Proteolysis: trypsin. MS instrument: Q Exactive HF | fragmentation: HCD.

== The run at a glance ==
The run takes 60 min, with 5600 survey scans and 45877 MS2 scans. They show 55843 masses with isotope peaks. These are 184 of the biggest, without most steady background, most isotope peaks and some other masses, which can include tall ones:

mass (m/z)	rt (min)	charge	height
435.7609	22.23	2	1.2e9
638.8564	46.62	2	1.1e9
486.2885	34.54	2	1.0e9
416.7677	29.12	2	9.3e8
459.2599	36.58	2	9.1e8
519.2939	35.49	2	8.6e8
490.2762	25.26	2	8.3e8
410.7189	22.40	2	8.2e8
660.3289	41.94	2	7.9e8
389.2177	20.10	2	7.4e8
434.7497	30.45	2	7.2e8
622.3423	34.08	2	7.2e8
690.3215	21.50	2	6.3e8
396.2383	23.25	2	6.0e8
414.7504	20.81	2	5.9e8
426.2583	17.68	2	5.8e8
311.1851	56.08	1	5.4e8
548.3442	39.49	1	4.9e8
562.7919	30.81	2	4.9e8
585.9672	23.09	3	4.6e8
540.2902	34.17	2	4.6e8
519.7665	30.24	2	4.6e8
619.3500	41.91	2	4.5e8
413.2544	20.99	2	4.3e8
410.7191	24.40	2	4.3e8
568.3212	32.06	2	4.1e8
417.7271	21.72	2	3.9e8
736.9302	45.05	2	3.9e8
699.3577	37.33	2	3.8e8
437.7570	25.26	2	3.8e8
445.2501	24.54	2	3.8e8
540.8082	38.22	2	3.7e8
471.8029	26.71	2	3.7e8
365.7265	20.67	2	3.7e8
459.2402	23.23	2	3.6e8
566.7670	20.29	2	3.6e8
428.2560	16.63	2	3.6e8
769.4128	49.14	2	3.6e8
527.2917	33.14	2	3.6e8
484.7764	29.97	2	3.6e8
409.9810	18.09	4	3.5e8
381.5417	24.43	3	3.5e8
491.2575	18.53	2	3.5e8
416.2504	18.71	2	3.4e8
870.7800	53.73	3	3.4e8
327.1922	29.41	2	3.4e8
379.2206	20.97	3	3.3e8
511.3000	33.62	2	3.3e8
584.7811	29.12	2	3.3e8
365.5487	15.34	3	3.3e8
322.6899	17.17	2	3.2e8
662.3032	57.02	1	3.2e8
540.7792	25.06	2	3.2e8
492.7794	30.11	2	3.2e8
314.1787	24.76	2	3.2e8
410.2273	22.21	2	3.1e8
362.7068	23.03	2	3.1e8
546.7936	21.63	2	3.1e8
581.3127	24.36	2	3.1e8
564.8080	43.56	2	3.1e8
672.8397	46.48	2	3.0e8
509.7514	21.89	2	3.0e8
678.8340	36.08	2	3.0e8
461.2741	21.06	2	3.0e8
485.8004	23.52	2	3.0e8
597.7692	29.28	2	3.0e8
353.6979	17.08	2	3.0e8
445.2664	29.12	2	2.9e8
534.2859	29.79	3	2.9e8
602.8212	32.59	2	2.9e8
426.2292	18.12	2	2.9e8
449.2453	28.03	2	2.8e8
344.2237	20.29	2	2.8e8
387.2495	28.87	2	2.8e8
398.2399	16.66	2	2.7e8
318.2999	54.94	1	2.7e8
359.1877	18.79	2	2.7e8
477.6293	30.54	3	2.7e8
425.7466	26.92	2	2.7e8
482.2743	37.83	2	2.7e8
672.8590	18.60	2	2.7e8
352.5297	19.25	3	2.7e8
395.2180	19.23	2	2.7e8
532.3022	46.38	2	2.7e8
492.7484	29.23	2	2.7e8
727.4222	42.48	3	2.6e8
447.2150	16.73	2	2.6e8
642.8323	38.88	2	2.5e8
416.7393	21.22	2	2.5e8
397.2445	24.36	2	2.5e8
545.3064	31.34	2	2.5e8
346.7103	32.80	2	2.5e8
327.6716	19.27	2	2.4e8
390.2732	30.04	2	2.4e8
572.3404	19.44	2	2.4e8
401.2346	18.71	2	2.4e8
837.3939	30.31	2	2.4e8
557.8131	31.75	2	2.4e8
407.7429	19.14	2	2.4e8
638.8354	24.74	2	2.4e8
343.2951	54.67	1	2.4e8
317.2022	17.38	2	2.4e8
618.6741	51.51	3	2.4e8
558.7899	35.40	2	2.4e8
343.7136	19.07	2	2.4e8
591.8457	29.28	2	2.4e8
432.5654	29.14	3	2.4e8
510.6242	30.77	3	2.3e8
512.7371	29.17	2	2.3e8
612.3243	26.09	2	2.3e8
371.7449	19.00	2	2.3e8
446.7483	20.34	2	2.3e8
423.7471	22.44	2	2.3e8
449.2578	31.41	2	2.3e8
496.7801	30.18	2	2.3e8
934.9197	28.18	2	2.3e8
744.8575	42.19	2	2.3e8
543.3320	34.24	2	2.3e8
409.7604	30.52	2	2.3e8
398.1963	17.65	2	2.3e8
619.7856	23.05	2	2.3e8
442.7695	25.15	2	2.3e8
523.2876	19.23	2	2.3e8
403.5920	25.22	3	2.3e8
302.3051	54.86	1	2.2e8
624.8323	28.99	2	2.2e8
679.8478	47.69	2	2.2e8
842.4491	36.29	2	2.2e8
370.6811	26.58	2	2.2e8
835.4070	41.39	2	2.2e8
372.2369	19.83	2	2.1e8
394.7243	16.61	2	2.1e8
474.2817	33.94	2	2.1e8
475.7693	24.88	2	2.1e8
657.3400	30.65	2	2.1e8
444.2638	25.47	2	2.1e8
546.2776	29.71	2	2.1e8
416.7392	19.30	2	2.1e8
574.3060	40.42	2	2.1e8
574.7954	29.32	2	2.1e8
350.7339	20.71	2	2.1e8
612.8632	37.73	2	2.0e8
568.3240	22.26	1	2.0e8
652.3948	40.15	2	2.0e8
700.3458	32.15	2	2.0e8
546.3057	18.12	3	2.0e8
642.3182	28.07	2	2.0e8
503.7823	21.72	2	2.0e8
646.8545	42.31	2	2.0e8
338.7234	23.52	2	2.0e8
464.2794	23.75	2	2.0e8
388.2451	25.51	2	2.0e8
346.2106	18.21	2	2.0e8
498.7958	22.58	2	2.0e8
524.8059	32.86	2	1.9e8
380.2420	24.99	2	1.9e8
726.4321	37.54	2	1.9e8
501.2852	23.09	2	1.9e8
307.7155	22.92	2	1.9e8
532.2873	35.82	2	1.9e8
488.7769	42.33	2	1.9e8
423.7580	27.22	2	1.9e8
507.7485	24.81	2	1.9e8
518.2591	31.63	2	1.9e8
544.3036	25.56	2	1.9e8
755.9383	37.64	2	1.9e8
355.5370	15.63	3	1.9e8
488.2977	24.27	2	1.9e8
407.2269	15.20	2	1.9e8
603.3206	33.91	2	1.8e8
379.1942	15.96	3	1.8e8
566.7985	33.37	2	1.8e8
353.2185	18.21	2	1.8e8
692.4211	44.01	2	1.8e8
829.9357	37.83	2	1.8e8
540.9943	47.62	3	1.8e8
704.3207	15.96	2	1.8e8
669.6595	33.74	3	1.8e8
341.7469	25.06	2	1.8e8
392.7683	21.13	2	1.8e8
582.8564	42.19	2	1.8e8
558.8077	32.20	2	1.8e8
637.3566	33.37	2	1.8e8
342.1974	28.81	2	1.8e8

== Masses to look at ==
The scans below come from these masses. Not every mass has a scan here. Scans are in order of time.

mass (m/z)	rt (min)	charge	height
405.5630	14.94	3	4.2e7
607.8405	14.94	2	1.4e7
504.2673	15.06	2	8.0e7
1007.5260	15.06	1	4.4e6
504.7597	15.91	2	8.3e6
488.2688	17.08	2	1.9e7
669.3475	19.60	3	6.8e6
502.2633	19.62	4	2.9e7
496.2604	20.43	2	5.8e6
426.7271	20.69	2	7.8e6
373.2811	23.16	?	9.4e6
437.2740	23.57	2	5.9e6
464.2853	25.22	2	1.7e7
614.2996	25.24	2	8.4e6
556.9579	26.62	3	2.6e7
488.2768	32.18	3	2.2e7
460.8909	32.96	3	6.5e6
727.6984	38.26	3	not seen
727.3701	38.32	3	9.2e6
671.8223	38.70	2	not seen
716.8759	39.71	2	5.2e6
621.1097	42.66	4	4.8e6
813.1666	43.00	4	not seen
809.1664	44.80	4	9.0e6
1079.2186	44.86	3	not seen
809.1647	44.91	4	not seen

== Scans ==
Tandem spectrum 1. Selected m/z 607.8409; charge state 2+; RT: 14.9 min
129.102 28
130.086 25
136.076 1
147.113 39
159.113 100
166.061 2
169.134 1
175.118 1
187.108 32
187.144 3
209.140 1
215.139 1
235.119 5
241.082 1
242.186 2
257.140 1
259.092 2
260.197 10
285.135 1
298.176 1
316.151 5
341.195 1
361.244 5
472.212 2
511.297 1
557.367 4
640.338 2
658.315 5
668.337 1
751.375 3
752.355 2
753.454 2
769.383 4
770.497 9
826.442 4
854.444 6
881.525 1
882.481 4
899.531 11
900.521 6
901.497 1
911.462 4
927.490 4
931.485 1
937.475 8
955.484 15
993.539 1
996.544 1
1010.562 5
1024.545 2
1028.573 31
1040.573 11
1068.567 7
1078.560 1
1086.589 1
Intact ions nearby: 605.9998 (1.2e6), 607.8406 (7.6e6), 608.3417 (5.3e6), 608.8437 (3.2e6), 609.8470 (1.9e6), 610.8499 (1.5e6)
Likeliest peptide: SVEEGRPVTIK
Estimated probability: 0.99
Close rivals: none
Identified fragments: 159.113 -> a2 | 147.113 -> y1 | 187.108 -> b2 | 1028.573 -> y9 | 129.102 -> y1-H2O | 130.086 -> y1-NH3 | 955.484 -> b9 | 1040.573 -> a10 | 899.531 -> y8 | 260.197 -> y2 | 937.475 -> b9-H2O | 1068.567 -> b10 | 854.444 -> b8 | 658.315 -> b6 | 1010.562 -> y9-H2O | 316.151 -> b3 | 361.244 -> y3 | 557.367 -> y5 | 826.442 -> a8 | 927.490 -> a9 | 187.144 -> int(TI-CO) | 259.092 -> int(EE) | 472.212 -> int(EEGR) | 242.186 -> y2-H2O | 881.525 -> y8-H2O | 241.082 -> int(EE-H2O) | 298.176 -> int(PVT) | 215.139 -> int(TI)

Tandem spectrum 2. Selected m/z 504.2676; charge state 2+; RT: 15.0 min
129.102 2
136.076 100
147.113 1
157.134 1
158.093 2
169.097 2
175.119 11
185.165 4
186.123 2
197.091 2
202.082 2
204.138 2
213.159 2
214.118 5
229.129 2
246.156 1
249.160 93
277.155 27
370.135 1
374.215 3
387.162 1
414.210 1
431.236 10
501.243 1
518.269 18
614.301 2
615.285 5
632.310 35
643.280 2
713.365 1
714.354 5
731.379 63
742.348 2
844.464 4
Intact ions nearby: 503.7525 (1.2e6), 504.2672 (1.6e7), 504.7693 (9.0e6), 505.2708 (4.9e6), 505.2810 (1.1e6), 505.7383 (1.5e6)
Likeliest peptide: YIVNSGGAAR
Estimated probability: 0.99
Close rivals: none
Identified fragments: 136.076 -> imm(Y) | 249.160 -> a2 | 731.379 -> y8 | 632.310 -> y7 | 277.155 -> b2 | 518.269 -> y6 | 175.119 -> y1 | 431.236 -> y5 | 615.285 -> y7-NH3 | 714.354 -> y8-NH3 | 214.118 -> int(VN) | 185.165 -> int(IV-CO) | 844.464 -> y9 | 374.215 -> y4 | 229.129 -> y2-NH3 | 158.093 -> y1-NH3 | 213.159 -> int(IV) | 186.123 -> int(VN-CO) | 202.082 -> int(NS) | 614.301 -> y7-H2O | 414.210 -> y5-NH3 | 713.365 -> y8-H2O | 501.243 -> y6-NH3 | 246.156 -> y2

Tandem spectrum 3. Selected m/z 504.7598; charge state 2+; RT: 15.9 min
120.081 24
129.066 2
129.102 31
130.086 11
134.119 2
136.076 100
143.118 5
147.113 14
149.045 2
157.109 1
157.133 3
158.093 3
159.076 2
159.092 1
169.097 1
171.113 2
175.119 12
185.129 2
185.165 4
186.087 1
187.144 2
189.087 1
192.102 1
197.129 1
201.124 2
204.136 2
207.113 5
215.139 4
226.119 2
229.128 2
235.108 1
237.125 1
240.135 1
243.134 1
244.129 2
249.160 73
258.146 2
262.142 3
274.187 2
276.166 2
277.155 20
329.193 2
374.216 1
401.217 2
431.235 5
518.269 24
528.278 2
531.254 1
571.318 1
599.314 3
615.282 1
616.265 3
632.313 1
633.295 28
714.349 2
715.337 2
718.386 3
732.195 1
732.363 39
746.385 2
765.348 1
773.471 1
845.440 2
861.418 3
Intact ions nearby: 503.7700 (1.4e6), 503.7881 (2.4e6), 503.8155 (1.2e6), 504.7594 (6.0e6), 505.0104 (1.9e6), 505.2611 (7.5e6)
Compared with scan 2, the neutral mass is about 0.98 Da heavier. Recurring here: that scan's b2, y1, y4, y5 and y6. Shifted by that mass: scan 2's y7 to 633.295, y8 to 732.363, y9 to 845.440.
Likeliest peptide: YIVN(deam)SGGAAR
Estimated probability: 0.99
Close rivals: none
Identified fragments: 136.076 -> imm(Y) | 249.160 -> a2 | 732.363 -> y8 | 633.295 -> y7 | 518.269 -> y6 | 277.155 -> b2 | 175.119 -> y1 | 431.235 -> y5 | 616.265 -> y7-NH3 | 158.093 -> y1-NH3 | 845.440 -> y9 | 229.128 -> y2-NH3 | 714.349 -> y8-H2O | 715.337 -> y8-NH3 | 129.066 -> int(GA) | 615.282 -> y7-H2O | 374.216 -> y4 | 186.087 -> int(GGA) | 157.109 -> y1-H2O

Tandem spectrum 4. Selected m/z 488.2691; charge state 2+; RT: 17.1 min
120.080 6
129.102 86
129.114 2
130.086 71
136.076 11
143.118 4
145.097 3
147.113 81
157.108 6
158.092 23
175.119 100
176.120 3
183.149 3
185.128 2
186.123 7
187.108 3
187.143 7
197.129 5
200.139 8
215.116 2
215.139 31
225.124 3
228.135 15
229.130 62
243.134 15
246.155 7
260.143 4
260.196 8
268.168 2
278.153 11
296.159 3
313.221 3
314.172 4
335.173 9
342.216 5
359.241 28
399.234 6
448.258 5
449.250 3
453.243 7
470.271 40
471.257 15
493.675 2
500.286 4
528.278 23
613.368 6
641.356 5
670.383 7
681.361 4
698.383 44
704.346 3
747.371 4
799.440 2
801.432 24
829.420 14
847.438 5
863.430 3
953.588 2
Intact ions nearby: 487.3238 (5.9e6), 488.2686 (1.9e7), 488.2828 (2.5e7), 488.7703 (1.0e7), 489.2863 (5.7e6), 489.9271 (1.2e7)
Likeliest peptide: RIEELGMK
Estimated probability: 0.99
Close rivals: none
Identified fragments: 129.102 -> y1-H2O | 147.113 -> y1 | 130.086 -> y1-NH3 | 698.383 -> b6 | 801.432 -> a7 | 528.278 -> b4 | 829.420 -> b7 | 278.153 -> y2 | 335.173 -> y3 | 670.383 -> a6 | 613.368 -> a5 | 399.234 -> b3 | 641.356 -> b5 | 448.258 -> y4 | 681.361 -> b6-NH3 | 260.143 -> y2-H2O | 129.114 -> a1

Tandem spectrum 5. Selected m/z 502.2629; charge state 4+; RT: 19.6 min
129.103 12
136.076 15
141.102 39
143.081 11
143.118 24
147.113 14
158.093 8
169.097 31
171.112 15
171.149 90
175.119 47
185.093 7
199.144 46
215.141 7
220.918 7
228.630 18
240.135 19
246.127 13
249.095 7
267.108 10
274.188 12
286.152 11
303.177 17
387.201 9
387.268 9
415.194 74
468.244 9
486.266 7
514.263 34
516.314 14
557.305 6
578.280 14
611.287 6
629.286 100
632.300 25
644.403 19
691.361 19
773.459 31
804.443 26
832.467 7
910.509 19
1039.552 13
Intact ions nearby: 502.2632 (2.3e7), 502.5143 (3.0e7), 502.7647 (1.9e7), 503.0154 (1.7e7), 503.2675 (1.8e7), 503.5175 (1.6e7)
Likeliest peptide: REEVDPAAVEHEKEVLR
Estimated probability: 0.99
Close rivals: none
Identified fragments: 629.286 -> b5 | 415.194 -> b3 | 175.119 -> y1 | 141.102 -> int(PA-CO) | 514.263 -> b4 | 773.459 -> y6 | 169.097 -> int(PA) | 143.118 -> int(AV-CO) | 240.135 -> int(PAA) | 644.403 -> y5 | 910.509 -> y7 | 171.112 -> int(AV) | 516.314 -> y4 | 1039.552 -> y8 | 286.152 -> b2 | 143.081 -> int(AA) | 267.108 -> int(EH) | 387.201 -> a3 | 387.268 -> y3 | 468.244 -> int(PAAVE) | 158.093 -> y1-NH3 | 486.266 -> a4 | 249.095 -> int(EH-H2O) | 611.287 -> b5-H2O

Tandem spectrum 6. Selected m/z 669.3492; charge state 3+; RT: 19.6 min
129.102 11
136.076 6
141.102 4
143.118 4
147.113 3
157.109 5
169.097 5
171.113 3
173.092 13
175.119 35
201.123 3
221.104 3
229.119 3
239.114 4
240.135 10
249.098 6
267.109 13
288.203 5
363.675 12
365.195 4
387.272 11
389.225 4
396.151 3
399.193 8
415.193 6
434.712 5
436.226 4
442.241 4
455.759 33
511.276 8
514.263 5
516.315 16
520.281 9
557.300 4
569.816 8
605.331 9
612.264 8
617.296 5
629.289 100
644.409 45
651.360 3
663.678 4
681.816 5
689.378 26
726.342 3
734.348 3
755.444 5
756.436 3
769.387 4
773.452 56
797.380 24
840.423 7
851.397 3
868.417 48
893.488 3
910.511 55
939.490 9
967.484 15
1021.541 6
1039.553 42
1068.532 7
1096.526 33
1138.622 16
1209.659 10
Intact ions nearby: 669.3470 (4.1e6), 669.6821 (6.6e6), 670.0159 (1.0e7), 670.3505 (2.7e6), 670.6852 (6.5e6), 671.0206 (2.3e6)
The same neutral mass as scan 5, at another charge and at about the same time. Recurring here: scan 5's b5, y1, y3, y4, y5, y6, y7 and y8.
Likeliest peptide: REEVDPAAVEHEKEVLR
Estimated probability: 0.99
Close rivals: none
Identified fragments: 629.289 -> b5 | 773.452 -> y6 | 910.511 -> y7 | 868.417 -> b8 | 644.409 -> y5 | 1039.553 -> y8 | 175.119 -> y1 | 455.759 -> y7++ | 1096.526 -> b10 | 689.378 -> y12++ | 797.380 -> b7 | 1138.622 -> y9 | 516.315 -> y4 | 967.484 -> b9 | 267.109 -> int(EH) | 363.675 -> b6++ | 387.272 -> y3 | 240.135 -> int(PAA) | 1209.659 -> y10 | 605.331 -> y10++ | 520.281 -> y8++ | 939.490 -> a9 | 511.276 -> y8-H2O++ | 569.816 -> y9++ | 612.264 -> b5-NH3 | 399.193 -> b7++ | 1068.532 -> a10 | 840.423 -> a8 | 1021.541 -> y8-H2O | 415.193 -> b3 | 249.098 -> int(EH-H2O) | 288.203 -> y2 | 681.816 -> b12++ | 617.296 -> b11++ | 169.097 -> int(PA) | 157.109 -> y1-H2O | 434.712 -> b8++ | 514.263 -> b4 | 755.444 -> y6-H2O | 663.678 -> p-NH3+++ | 769.387 -> a7 | 239.114 -> int(EH-CO) | 141.102 -> int(PA-CO) | 143.118 -> int(AV-CO) | 171.113 -> int(AV) | 726.342 -> b6 | 396.151 -> int(EHE) | 229.119 -> int(EV) | 201.123 -> int(EV-CO) | 893.488 -> y7-NH3 | 851.397 -> b8-NH3

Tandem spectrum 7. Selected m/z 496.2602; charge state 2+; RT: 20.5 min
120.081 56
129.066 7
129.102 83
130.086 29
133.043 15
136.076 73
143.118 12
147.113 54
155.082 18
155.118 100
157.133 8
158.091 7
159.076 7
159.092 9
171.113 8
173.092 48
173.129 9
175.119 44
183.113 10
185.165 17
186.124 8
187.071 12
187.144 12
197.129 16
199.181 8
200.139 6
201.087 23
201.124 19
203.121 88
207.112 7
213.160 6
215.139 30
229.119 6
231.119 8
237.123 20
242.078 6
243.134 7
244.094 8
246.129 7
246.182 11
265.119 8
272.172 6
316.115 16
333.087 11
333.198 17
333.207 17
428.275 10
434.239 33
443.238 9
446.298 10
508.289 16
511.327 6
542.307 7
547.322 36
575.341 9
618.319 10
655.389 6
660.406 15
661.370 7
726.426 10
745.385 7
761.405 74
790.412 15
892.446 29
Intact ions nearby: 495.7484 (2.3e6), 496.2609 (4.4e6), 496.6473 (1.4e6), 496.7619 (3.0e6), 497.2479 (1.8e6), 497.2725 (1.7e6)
Likeliest peptide: VMGEEISVK
Estimated probability: 0.99
Close rivals: none
Identified fragments: 203.121 -> a2 | 129.102 -> y1-H2O | 761.405 -> y7 | 147.113 -> y1 | 215.139 -> y4-NH3++ | 892.446 -> y8 | 130.086 -> y1-NH3 | 316.115 -> int(GEE) | 246.182 -> y2 | 446.298 -> y4 | 575.341 -> y5 | 231.119 -> b2

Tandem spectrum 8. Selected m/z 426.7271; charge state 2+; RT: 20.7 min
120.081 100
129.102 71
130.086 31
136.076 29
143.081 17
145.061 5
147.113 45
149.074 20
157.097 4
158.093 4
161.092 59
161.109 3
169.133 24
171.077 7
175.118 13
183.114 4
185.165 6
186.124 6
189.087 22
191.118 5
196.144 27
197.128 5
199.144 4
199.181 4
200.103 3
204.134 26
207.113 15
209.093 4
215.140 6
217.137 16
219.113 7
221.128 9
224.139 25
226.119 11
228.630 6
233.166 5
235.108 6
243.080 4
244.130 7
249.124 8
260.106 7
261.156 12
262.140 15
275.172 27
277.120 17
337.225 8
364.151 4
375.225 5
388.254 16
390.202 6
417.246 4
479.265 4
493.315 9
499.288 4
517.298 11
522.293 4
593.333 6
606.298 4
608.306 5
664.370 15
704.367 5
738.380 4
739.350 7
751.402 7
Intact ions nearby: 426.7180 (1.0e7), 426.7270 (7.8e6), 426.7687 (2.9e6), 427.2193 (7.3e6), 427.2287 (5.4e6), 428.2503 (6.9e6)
Likeliest peptide: TSFELAGK
Estimated probability: 0.99
Close rivals: none
Identified fragments: 120.081 -> imm(F) | 129.102 -> y1-H2O | 161.092 -> a2 | 147.113 -> y1 | 130.086 -> y1-NH3 | 275.172 -> y3 | 204.134 -> y2 | 189.087 -> b2 | 277.120 -> int(FE) | 388.254 -> y4 | 664.370 -> y6 | 207.113 -> int(SF-CO) | 517.298 -> y5 | 249.124 -> int(FE-CO) | 171.077 -> b2-H2O | 751.402 -> y7 | 186.124 -> y2-H2O | 390.202 -> int(FEL) | 235.108 -> int(SF) | 364.151 -> int(SFE) | 499.288 -> y5-H2O

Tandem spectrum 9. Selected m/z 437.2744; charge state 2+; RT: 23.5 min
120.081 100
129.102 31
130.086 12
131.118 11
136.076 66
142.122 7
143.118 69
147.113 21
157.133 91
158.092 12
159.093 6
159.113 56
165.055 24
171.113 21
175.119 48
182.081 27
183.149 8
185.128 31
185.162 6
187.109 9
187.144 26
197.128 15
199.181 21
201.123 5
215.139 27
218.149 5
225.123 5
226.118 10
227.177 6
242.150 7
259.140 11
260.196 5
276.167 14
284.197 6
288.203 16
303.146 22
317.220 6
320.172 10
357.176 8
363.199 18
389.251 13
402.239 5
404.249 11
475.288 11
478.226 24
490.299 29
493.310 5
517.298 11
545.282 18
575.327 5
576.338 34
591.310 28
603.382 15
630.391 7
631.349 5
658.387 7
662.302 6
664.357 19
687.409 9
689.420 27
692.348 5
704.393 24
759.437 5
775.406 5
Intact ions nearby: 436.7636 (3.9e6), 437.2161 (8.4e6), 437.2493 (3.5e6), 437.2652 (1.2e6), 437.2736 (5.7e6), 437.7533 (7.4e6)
Likeliest peptide: ALITASGLK
Estimated probability: 0.99
Close rivals: none
Identified fragments: 157.133 -> a2 | 576.338 -> y6 | 185.128 -> b2 | 129.102 -> y1-H2O | 689.420 -> y7 | 147.113 -> y1 | 130.086 -> y1-NH3 | 475.288 -> y5 | 404.249 -> y4 | 317.220 -> y3 | 260.196 -> y2

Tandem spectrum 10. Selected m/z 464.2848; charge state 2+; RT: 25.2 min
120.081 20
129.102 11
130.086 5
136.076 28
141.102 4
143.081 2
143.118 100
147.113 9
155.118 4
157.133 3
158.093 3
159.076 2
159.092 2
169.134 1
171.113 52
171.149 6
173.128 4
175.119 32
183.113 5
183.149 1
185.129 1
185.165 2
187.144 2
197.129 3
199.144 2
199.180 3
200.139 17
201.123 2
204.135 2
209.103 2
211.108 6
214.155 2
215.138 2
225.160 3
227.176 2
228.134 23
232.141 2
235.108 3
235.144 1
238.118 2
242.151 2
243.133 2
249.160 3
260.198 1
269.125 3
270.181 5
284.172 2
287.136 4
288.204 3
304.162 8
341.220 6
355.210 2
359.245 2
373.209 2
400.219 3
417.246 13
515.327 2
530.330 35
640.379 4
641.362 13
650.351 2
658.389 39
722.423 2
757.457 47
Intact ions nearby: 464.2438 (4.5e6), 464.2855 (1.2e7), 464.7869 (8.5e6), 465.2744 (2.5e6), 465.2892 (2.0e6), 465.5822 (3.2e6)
Likeliest peptide: AVVQLIER
Estimated probability: 0.99
Close rivals: none
Identified fragments: 143.118 -> a2 | 171.113 -> b2 | 757.457 -> y6 | 658.389 -> y5 | 530.330 -> y4 | 175.119 -> y1 | 228.134 -> int(VQ) | 200.139 -> int(VQ-CO) | 417.246 -> y3 | 641.362 -> y5-NH3 | 304.162 -> y2 | 341.220 -> int(VQL) | 171.149 -> int(VV-CO) | 270.181 -> b3 | 287.136 -> y2-NH3 | 640.379 -> y5-H2O | 158.093 -> y1-NH3 | 199.180 -> int(LI-CO) | 400.219 -> y3-NH3 | 242.151 -> int(QL) | 243.133 -> int(IE) | 215.138 -> int(IE-CO) | 214.155 -> int(QL-CO) | 199.144 -> int(VV) | 227.176 -> int(LI)

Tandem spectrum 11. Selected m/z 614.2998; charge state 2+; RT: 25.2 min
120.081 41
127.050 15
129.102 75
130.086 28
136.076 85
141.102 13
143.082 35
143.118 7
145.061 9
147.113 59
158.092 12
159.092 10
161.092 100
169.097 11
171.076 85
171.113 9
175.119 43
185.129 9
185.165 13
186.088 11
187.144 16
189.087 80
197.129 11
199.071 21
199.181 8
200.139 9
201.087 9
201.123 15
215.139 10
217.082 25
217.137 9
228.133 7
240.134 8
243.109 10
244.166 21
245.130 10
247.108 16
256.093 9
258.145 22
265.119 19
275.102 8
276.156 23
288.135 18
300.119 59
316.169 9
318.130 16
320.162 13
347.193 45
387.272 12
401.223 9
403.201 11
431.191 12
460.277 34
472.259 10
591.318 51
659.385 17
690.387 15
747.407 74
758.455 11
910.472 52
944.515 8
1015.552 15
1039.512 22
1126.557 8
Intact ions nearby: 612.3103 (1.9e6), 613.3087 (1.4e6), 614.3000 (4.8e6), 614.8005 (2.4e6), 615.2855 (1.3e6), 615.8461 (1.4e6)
Likeliest peptide: TSEYGVMLAEK
Estimated probability: 0.99
Close rivals: none
Identified fragments: 161.092 -> a2 | 171.076 -> b2-H2O | 136.076 -> imm(Y) | 189.087 -> b2 | 129.102 -> y1-H2O | 747.407 -> y7 | 300.119 -> b3-H2O | 147.113 -> y1 | 910.472 -> y8 | 591.318 -> y5 | 347.193 -> y3 | 460.277 -> y4 | 130.086 -> y1-NH3 | 217.082 -> int(SE) | 276.156 -> y2 | 258.145 -> y2-H2O | 1039.512 -> y9 | 199.071 -> int(SE-H2O) | 288.135 -> int(GVM) | 318.130 -> b3 | 690.387 -> y6 | 320.162 -> int(YGV) | 245.130 -> int(ML) | 401.223 -> int(GVML) | 185.129 -> int(LA) | 316.169 -> int(MLA) | 201.087 -> int(AE) | 217.137 -> int(ML-CO) | 1126.557 -> y10

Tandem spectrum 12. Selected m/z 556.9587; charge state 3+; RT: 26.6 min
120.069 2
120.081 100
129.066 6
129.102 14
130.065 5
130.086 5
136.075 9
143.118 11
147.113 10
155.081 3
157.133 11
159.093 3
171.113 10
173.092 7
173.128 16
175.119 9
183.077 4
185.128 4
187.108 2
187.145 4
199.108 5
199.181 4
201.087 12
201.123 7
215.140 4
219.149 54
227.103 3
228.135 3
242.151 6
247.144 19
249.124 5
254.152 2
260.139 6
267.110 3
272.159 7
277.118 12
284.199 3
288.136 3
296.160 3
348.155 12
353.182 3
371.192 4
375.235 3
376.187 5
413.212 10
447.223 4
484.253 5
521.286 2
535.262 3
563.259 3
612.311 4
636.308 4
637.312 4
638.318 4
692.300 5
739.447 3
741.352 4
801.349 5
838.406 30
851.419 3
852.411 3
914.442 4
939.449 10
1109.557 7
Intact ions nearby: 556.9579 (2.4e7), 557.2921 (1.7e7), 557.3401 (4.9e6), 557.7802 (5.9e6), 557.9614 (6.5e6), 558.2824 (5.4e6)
Likeliest peptide: VFEAIGLTPEQAHEK
Estimated probability: 0.99
Close rivals: none
Identified fragments: 120.081 -> imm(F) | 219.149 -> a2 | 838.406 -> y7 | 247.144 -> b2 | 129.102 -> y1-H2O | 201.087 -> int(EA) | 348.155 -> int(FEA) | 277.118 -> int(FE) | 157.133 -> int(AI-CO) | 143.118 -> int(IG-CO) | 939.449 -> y8 | 171.113 -> int(IG) | 413.212 -> y3 | 147.113 -> y1 | 1109.557 -> y10 | 272.159 -> int(GLT) | 173.092 -> int(EA-CO) | 242.151 -> int(AIG) | 484.253 -> y4 | 199.108 -> int(TP) | 692.300 -> int(PEQAHE) | 249.124 -> int(FE-CO) | 376.187 -> b3 | 130.086 -> y1-NH3 | 612.311 -> y5 | 183.077 -> int(EA-H2O) | 371.192 -> int(EAIG) | 215.140 -> int(LT) | 185.128 -> int(AI) | 741.352 -> y6 | 187.145 -> int(LT-CO) | 447.223 -> b4 | 267.110 -> int(HE) | 227.103 -> int(PE) | 563.259 -> int(PEQAH) | 284.199 -> int(IGL) | 254.152 -> int(GLT-H2O)

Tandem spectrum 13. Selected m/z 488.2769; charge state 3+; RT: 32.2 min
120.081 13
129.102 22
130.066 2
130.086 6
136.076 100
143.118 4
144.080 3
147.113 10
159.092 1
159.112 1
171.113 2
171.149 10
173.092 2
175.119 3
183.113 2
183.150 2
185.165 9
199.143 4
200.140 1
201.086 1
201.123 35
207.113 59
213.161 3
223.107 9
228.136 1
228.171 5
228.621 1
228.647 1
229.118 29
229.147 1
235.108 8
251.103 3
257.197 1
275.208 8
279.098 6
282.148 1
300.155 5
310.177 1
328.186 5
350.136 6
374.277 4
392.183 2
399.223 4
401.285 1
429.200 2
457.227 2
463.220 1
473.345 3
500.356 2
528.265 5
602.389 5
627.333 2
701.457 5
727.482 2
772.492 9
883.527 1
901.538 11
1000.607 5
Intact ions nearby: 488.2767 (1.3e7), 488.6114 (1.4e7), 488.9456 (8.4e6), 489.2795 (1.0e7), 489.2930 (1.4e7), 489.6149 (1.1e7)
Likeliest peptide: AYDLVEAVEVVKK
Estimated probability: 0.99
Close rivals: none
Identified fragments: 136.076 -> imm(Y) | 207.113 -> a2 | 201.123 -> int(DL-CO) | 229.118 -> int(DL) | 129.102 -> y1-H2O | 901.538 -> y8 | 171.149 -> int(VV-CO) | 147.113 -> y1 | 185.165 -> int(LV-CO) | 772.492 -> y7 | 275.208 -> y2 | 235.108 -> b2 | 350.136 -> b3 | 279.098 -> int(YD) | 130.086 -> y1-NH3 | 328.186 -> int(DLV) | 701.457 -> y6 | 300.155 -> int(VEA) | 602.389 -> y5 | 228.171 -> int(VK) | 1000.607 -> y9 | 374.277 -> y3 | 143.118 -> int(AV-CO) | 399.223 -> int(VEAV) | 199.143 -> int(VV) | 213.161 -> int(LV) | 251.103 -> int(YD-CO) | 473.345 -> y4 | 171.113 -> int(AV) | 429.200 -> int(EAVE) | 392.183 -> int(YDL) | 457.227 -> int(DLVE) | 173.092 -> int(EA-CO) | 883.527 -> y8-H2O | 201.086 -> int(EA) | 257.197 -> y2-H2O | 463.220 -> b4

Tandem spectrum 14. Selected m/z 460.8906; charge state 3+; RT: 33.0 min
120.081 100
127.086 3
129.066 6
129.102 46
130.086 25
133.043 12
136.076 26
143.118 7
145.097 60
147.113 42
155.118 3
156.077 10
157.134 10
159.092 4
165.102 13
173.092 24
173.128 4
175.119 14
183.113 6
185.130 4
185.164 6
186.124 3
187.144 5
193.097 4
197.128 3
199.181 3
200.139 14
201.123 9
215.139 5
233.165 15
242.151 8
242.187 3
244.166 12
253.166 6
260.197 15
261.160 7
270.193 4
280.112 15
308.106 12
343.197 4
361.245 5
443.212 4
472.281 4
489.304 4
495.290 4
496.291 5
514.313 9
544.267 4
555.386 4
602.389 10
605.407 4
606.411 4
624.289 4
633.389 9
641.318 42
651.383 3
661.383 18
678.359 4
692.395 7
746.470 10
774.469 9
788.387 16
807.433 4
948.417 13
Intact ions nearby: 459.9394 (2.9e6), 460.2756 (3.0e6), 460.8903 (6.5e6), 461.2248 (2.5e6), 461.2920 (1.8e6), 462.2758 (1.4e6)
Likeliest peptide: TALFC(cam)FPTHMR
Estimated probability: 0.99
Close rivals: none
Identified fragments: 120.081 -> imm(F) | 145.097 -> a2 | 641.318 -> y5 | 173.092 -> b2 | 788.387 -> y6 | 175.119 -> y1 | 948.417 -> y7 | 133.043 -> imm(C(cam)) | 544.267 -> y4 | 624.289 -> y5-NH3

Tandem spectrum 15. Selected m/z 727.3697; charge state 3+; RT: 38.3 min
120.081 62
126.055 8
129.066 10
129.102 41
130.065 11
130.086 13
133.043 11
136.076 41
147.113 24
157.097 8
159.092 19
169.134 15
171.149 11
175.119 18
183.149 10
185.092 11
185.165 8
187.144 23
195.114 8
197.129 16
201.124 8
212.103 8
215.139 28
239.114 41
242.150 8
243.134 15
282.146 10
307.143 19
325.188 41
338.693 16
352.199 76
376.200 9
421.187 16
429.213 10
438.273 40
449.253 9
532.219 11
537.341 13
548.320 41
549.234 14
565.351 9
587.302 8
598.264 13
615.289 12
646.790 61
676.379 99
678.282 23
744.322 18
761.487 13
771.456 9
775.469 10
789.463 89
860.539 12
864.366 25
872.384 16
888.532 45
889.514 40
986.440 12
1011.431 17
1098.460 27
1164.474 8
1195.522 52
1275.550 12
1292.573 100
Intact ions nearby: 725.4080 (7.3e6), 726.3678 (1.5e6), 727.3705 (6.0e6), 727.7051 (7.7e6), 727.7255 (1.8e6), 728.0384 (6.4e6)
Likeliest peptide: THLPVQLVPPSFWEQNC(cam)K
Estimated probability: 0.99
Close rivals: none
Identified fragments: 1292.573 -> y10 | 676.379 -> b6 | 789.463 -> b7 | 352.199 -> b3 | 120.081 -> imm(F) | 646.790 -> y10++ | 1195.522 -> y9 | 888.532 -> b8 | 325.188 -> int(PVQ) | 548.320 -> b5 | 239.114 -> b2 | 129.102 -> y1-H2O | 438.273 -> int(LPVQ) | 1098.460 -> y8 | 864.366 -> y6 | 147.113 -> y1 | 678.282 -> y5 | 307.143 -> y2 | 159.092 -> imm(W) | 1011.431 -> y7 | 421.187 -> y3 | 197.129 -> int(PV) | 338.693 -> b6++ | 169.134 -> int(PV-CO) | 598.264 -> y9++ | 130.086 -> y1-NH3 | 537.341 -> int(PVQLV) | 1275.550 -> y10-NH3 | 860.539 -> a8 | 615.289 -> int(PPSFW) | 185.092 -> int(PS) | 532.219 -> y4-NH3 | 133.043 -> imm(C(cam)) | 282.146 -> int(PPS) | 429.213 -> int(PPSF) | 771.456 -> b7-H2O | 449.253 -> b4 | 157.097 -> int(PS-CO) | 195.114 -> int(PP) | 242.150 -> int(QL)

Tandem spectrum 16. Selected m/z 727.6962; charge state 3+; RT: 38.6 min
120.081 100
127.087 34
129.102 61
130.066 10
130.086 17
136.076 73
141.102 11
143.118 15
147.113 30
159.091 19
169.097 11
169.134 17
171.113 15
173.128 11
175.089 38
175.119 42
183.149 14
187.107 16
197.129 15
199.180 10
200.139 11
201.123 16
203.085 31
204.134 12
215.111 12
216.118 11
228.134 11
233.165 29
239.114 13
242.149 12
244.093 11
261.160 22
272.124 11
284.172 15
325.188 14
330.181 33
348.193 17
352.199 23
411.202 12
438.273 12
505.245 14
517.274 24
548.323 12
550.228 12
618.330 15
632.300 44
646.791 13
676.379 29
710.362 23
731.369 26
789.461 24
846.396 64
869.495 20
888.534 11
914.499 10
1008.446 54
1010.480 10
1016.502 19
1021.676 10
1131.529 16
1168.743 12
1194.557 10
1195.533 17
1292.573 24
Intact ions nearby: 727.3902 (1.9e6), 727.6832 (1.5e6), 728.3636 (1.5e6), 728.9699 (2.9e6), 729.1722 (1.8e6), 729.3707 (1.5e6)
Likeliest peptide: THLPVQLVPPSFWEQNC(cam)K selected as M+1
Estimated probability: 0.70
Close rivals: THLPVQLVPPSFWEQN(deam)C(cam)K, 0.05
The 1 Da shift has two readings: isotope or deamidation.
Identified fragments, taking the likeliest candidate: 120.081 -> imm(F) | 129.102 -> y1-H2O | 330.181 -> b6-NH3++ | 147.113 -> y1 | 676.379 -> b6 | 1292.573 -> y10 | 789.461 -> b7 | 352.199 -> b3 | 159.091 -> imm(W) | 1195.533 -> y9 | 130.086 -> y1-NH3 | 325.188 -> int(PVQ) | 239.114 -> b2 | 646.791 -> y10++ | 550.228 -> int(SFWE) | 438.273 -> int(LPVQ) | 548.323 -> b5 | 888.534 -> b8

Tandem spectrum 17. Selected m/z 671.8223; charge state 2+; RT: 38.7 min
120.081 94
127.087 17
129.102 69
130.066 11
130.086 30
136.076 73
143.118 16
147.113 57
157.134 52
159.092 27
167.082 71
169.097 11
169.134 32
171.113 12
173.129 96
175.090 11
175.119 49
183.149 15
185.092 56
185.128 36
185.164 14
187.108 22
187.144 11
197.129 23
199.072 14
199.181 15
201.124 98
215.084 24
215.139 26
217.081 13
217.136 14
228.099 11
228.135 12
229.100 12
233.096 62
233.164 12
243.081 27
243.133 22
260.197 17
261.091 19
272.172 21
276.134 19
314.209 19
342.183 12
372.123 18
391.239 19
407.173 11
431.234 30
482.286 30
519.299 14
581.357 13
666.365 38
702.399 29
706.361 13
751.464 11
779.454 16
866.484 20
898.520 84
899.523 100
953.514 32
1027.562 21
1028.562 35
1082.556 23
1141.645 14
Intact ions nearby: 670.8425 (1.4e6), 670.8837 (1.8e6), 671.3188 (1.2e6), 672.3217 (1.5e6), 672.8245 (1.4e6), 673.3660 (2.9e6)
Likeliest peptide: EMESSLFQMIK
Estimated probability: 0.99
Close rivals: none
Identified fragments: 120.081 -> imm(F) | 129.102 -> y1-H2O | 233.096 -> a2 | 147.113 -> y1 | 666.365 -> y5 | 953.514 -> y8 | 130.086 -> y1-NH3 | 243.081 -> b2-H2O | 1082.556 -> y9 | 866.484 -> y7 | 261.091 -> b2 | 391.239 -> y3 | 372.123 -> b3-H2O | 260.197 -> y2 | 779.454 -> y6 | 519.299 -> y4 | 407.173 -> int(FQM)

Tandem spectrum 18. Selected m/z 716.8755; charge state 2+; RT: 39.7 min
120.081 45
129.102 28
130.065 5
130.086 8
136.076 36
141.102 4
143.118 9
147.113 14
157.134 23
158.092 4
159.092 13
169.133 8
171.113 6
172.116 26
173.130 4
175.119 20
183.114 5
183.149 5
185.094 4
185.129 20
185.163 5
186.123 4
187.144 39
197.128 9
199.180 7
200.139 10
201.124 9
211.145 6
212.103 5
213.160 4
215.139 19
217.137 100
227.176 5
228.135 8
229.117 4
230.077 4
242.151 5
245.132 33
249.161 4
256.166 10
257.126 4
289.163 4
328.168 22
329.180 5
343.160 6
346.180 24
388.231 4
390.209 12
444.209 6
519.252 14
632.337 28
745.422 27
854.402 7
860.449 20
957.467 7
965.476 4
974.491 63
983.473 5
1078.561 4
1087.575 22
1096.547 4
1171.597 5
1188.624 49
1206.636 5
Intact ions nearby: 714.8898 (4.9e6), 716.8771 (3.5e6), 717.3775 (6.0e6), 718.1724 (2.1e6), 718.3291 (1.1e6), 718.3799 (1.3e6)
Likeliest peptide: MITINDILETNR
Estimated probability: 0.99
Close rivals: none
Identified fragments: 217.137 -> a2 | 974.491 -> y8 | 1188.624 -> y10 | 187.144 -> int(IT-CO) | 245.132 -> b2 | 632.337 -> y5 | 745.422 -> y6 | 346.180 -> b3 | 1087.575 -> y9 | 328.168 -> b3-H2O | 175.119 -> y1 | 860.449 -> y7 | 215.139 -> int(IT) | 519.252 -> y4 | 390.209 -> y3 | 200.139 -> int(IN-CO) | 197.128 -> int(IT-H2O) | 201.124 -> int(DI-CO) | 228.135 -> int(IN) | 199.180 -> int(IL-CO) | 957.467 -> y8-NH3 | 343.160 -> int(IND) | 444.209 -> int(TIND) | 1171.597 -> y10-NH3 | 329.180 -> int(TIN) | 227.176 -> int(IL) | 229.117 -> int(DI) | 158.092 -> y1-NH3 | 289.163 -> y2 | 230.077 -> int(ND)

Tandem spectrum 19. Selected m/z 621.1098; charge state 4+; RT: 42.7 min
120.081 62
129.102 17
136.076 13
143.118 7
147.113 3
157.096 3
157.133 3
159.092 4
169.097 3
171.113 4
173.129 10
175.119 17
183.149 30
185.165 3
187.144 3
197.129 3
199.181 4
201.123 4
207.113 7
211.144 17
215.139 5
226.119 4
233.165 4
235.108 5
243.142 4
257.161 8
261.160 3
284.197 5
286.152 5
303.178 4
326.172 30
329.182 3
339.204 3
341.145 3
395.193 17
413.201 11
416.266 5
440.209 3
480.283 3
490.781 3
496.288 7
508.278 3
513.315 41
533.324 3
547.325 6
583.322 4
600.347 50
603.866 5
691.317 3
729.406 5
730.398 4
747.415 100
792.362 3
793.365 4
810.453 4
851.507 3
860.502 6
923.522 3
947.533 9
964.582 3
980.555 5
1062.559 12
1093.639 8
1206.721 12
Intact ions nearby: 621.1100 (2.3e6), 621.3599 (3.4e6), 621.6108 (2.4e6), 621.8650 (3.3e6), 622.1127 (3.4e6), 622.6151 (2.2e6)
Likeliest peptide: NKKPDQVIGIIPIDSIFSPIQR selected as M+3
Estimated probability: 0.98
Close rivals: none
Identified fragments: 747.415 -> y6 | 120.081 -> imm(F) | 600.347 -> y5 | 513.315 -> y4 | 183.149 -> int(IP-CO) | 326.172 -> int(PID) | 175.119 -> y1 | 211.144 -> int(IP) | 1062.559 -> y9 | 1206.721 -> b11 | 413.201 -> int(PIDS) | 173.129 -> int(SI-CO) | 947.533 -> y8 | 1093.639 -> b10 | 257.161 -> y4++ | 496.288 -> y4-NH3 | 207.113 -> int(FS-CO) | 143.118 -> int(IG-CO) | 547.325 -> b10++ | 860.502 -> y7 | 286.152 -> y2-NH3 | 284.197 -> int(IGI) | 603.866 -> b11++ | 980.555 -> b9 | 235.108 -> int(FS) | 729.406 -> y6-H2O | 416.266 -> y3 | 201.123 -> int(SI) | 243.142 -> b2 | 171.113 -> int(IG) | 810.453 -> b7 | 303.178 -> y2 | 226.119 -> b2-NH3 | 583.322 -> b5 | 233.165 -> int(IF-CO) | 490.781 -> b9++ | 341.145 -> int(PDQ) | 261.160 -> int(IF) | 339.204 -> int(PIQ)

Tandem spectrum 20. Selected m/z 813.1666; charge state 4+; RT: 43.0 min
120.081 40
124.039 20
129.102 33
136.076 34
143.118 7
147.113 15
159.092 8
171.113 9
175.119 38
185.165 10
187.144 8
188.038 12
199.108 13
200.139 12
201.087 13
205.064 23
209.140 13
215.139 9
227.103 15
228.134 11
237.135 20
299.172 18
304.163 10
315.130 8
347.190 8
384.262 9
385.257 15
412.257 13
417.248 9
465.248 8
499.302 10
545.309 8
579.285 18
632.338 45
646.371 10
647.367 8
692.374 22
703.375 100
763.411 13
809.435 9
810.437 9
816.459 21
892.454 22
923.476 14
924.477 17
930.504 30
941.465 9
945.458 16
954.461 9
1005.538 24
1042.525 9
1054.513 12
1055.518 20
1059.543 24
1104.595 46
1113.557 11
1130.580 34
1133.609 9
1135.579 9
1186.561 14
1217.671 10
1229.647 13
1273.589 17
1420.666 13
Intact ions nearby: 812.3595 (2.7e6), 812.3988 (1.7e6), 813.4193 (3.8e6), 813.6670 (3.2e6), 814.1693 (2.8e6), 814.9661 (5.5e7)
Likeliest peptide: HVDINIAEIKQPDM(ox)DATLVAENIASQLER
Estimated probability: 0.99
Close rivals: none
Identified fragments: 703.375 -> y6 | 632.338 -> y5 | 175.119 -> y1 | 1130.580 -> y10 | 930.504 -> y8 | 1059.543 -> y9 | 1005.538 -> b9 | 892.454 -> b8 | 692.374 -> b6 | 816.459 -> y7 | 237.135 -> b2 | 299.172 -> int(NIA) | 579.285 -> b5 | 945.458 -> b17-H2O++ | 209.140 -> a2 | 201.087 -> int(AE) | 763.411 -> b7 | 1229.647 -> y11 | 412.257 -> int(INIA) | 200.139 -> int(IN-CO) | 1113.557 -> y10-NH3 | 228.134 -> int(IN) | 304.163 -> y2 | 215.139 -> int(TL) | 417.248 -> y3 | 171.113 -> int(VA) | 1042.525 -> y9-NH3 | 954.461 -> b17++ | 315.130 -> int(AEN) | 465.248 -> b4 | 187.144 -> int(TL-CO) | 545.309 -> y4 | 143.118 -> int(VA-CO)
Another precursor seems to contribute: GM(ox)FSMMNYFNPLR, charge 2, m/z 812.36; its peaks: 205.064 -> b2 | 385.257 -> y3 | 499.302 -> y4 | 646.371 -> y5 | 809.435 -> y6 | 923.476 -> y7 | 1054.513 -> y8

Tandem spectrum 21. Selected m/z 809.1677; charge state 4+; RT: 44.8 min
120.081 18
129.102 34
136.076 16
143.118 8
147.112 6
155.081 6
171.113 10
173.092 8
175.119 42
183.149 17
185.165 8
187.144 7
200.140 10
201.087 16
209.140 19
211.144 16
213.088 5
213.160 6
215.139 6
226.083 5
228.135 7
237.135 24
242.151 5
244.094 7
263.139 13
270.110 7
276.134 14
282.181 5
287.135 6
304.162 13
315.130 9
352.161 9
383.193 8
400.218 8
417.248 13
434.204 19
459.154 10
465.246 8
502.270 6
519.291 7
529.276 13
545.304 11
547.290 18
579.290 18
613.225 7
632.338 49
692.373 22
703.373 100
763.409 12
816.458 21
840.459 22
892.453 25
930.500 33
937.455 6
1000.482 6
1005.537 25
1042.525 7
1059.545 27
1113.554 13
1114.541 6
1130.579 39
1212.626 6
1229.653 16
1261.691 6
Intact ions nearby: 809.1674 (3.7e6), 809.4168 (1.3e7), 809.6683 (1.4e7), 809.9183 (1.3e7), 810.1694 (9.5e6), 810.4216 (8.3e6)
Compared with scan 20, this peptide measures about 16.00 Da lighter. The peaks in common include that scan's y4, y5, y6, y7, y8, y9, y10 and y11.
Likeliest peptide: HVDINIAEIKQPDMDATLVAENIASQLER
Estimated probability: 0.99
Close rivals: none
Identified fragments: 703.373 -> y6 | 632.338 -> y5 | 175.119 -> y1 | 1130.579 -> y10 | 930.500 -> y8 | 1059.545 -> y9 | 892.453 -> b8 | 1005.537 -> b9 | 237.135 -> b2 | 692.373 -> b6 | 816.458 -> y7 | 209.140 -> a2 | 579.290 -> b5 | 201.087 -> int(AE) | 1229.653 -> y11 | 417.248 -> y3 | 304.162 -> y2 | 1113.554 -> y10-NH3 | 763.409 -> b7 | 545.304 -> y4 | 459.154 -> int(PDMD) | 171.113 -> int(VA) | 200.140 -> int(IN-CO) | 315.130 -> int(AEN) | 352.161 -> b3 | 143.118 -> int(VA-CO) | 465.246 -> b4 | 400.218 -> y3-NH3 | 173.092 -> int(AT) | 185.165 -> int(LV-CO) | 228.135 -> int(IN) | 244.094 -> int(EN) | 1042.525 -> y9-NH3 | 187.144 -> int(TL-CO) | 215.139 -> int(TL) | 1212.626 -> y11-NH3 | 937.455 -> b17-H2O++ | 1261.691 -> b11 | 287.135 -> y2-NH3 | 213.160 -> int(LV) | 155.081 -> int(AT-H2O) | 242.151 -> int(QL) | 213.088 -> int(PD) | 226.083 -> int(EN-H2O)

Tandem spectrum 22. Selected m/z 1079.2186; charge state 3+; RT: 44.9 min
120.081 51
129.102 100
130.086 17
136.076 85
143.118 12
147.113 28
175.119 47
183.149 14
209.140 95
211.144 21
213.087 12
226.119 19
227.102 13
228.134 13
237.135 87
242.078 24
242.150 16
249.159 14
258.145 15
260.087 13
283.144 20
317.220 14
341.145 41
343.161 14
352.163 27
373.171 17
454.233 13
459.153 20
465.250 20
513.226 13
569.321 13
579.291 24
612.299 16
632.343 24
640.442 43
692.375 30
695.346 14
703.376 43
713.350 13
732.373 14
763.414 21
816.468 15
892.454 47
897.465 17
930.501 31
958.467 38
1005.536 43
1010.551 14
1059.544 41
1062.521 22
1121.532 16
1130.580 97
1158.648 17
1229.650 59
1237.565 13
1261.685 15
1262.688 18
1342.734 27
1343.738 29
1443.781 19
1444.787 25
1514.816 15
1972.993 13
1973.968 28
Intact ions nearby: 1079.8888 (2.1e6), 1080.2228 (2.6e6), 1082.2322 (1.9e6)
Likeliest peptide: HVDINIAEIKQPDMDATLVAENIASQLER selected as M+2
Estimated probability: 0.85
Close rivals: HVDINIAEIKQ(deam)PDMDATLVAENIASQLER selected as M+1, 0.10
The 1 Da shift has two readings: isotope or deamidation.
Identified fragments, taking the likeliest candidate: 1130.580 -> y10 | 209.140 -> a2 | 237.135 -> b2 | 1229.650 -> y11 | 892.454 -> b8 | 175.119 -> y1 | 1005.536 -> b9 | 703.376 -> y6 | 341.145 -> int(QPD) | 1059.544 -> y9 | 930.501 -> y8 | 692.375 -> b6 | 1343.738 -> y12 iso1 | 1342.734 -> y12 | 352.163 -> b3 | 1444.787 -> y13 iso1 | 632.343 -> y5 | 579.291 -> b5 | 763.414 -> b7 | 465.250 -> b4 | 459.153 -> int(PDMD) | 1443.781 -> y13 | 226.119 -> int(QP) | 1262.688 -> b11 iso1 | 242.150 -> int(QL) | 1261.685 -> b11 | 1514.816 -> y14 | 343.161 -> int(DIN) | 228.134 -> int(IN) | 213.087 -> int(PD)

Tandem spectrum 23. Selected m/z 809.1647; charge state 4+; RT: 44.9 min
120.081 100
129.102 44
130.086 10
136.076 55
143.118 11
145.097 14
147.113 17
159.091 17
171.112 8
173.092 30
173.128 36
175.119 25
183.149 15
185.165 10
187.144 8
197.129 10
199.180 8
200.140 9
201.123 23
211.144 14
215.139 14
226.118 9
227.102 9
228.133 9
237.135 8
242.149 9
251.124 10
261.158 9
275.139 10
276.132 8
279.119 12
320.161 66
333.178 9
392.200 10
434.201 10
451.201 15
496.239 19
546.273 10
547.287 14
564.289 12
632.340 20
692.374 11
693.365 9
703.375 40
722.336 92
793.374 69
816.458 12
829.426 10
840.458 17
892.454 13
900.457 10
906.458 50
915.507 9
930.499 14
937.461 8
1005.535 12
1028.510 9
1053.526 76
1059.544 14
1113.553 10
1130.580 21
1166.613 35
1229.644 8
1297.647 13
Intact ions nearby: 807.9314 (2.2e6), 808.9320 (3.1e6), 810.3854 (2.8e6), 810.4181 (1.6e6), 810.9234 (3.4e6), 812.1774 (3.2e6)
The same precursor as scan 21 and at about the same time. Shared peaks include scan 21's y1, y5, y6, y7, y8, y9, y10 and y11.
Likeliest peptide: HVDINIAEIKQPDMDATLVAENIASQLER
Estimated probability: 0.90
Close rivals: none
Identified fragments: 703.375 -> y6 | 175.119 -> y1 | 1130.580 -> y10 | 632.340 -> y5 | 930.499 -> y8 | 1059.544 -> y9 | 892.454 -> b8 | 1005.535 -> b9 | 816.458 -> y7 | 692.374 -> b6 | 1113.553 -> y10-NH3 | 1229.644 -> y11 | 937.461 -> b17-H2O++ | 237.135 -> b2

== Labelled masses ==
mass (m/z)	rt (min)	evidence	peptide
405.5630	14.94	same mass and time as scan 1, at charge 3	SVEEGRPVTIK
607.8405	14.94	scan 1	SVEEGRPVTIK
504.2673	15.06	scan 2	YIVNSGGAAR
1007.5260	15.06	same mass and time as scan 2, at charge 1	YIVNSGGAAR
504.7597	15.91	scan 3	YIVN(deam)SGGAAR
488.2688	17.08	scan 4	RIEELGMK
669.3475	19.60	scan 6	REEVDPAAVEHEKEVLR
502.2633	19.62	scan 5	REEVDPAAVEHEKEVLR
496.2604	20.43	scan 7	VMGEEISVK
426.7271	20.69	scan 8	TSFELAGK
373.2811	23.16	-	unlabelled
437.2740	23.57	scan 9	ALITASGLK
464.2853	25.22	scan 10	AVVQLIER
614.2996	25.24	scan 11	TSEYGVMLAEK
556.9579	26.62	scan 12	VFEAIGLTPEQAHEK
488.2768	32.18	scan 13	AYDLVEAVEVVKK
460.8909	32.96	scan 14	TALFC(cam)FPTHMR
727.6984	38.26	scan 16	THLPVQLVPPSFWEQNC(cam)K selected as M+1 (uncertain)
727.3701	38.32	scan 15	THLPVQLVPPSFWEQNC(cam)K
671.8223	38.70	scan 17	EMESSLFQMIK
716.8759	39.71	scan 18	MITINDILETNR
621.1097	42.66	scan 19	NKKPDQVIGIIPIDSIFSPIQR selected as M+3
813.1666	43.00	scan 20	HVDINIAEIKQPDM(ox)DATLVAENIASQLER
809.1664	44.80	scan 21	HVDINIAEIKQPDMDATLVAENIASQLER
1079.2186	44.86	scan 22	HVDINIAEIKQPDMDATLVAENIASQLER selected as M+2
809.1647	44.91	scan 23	HVDINIAEIKQPDMDATLVAENIASQLER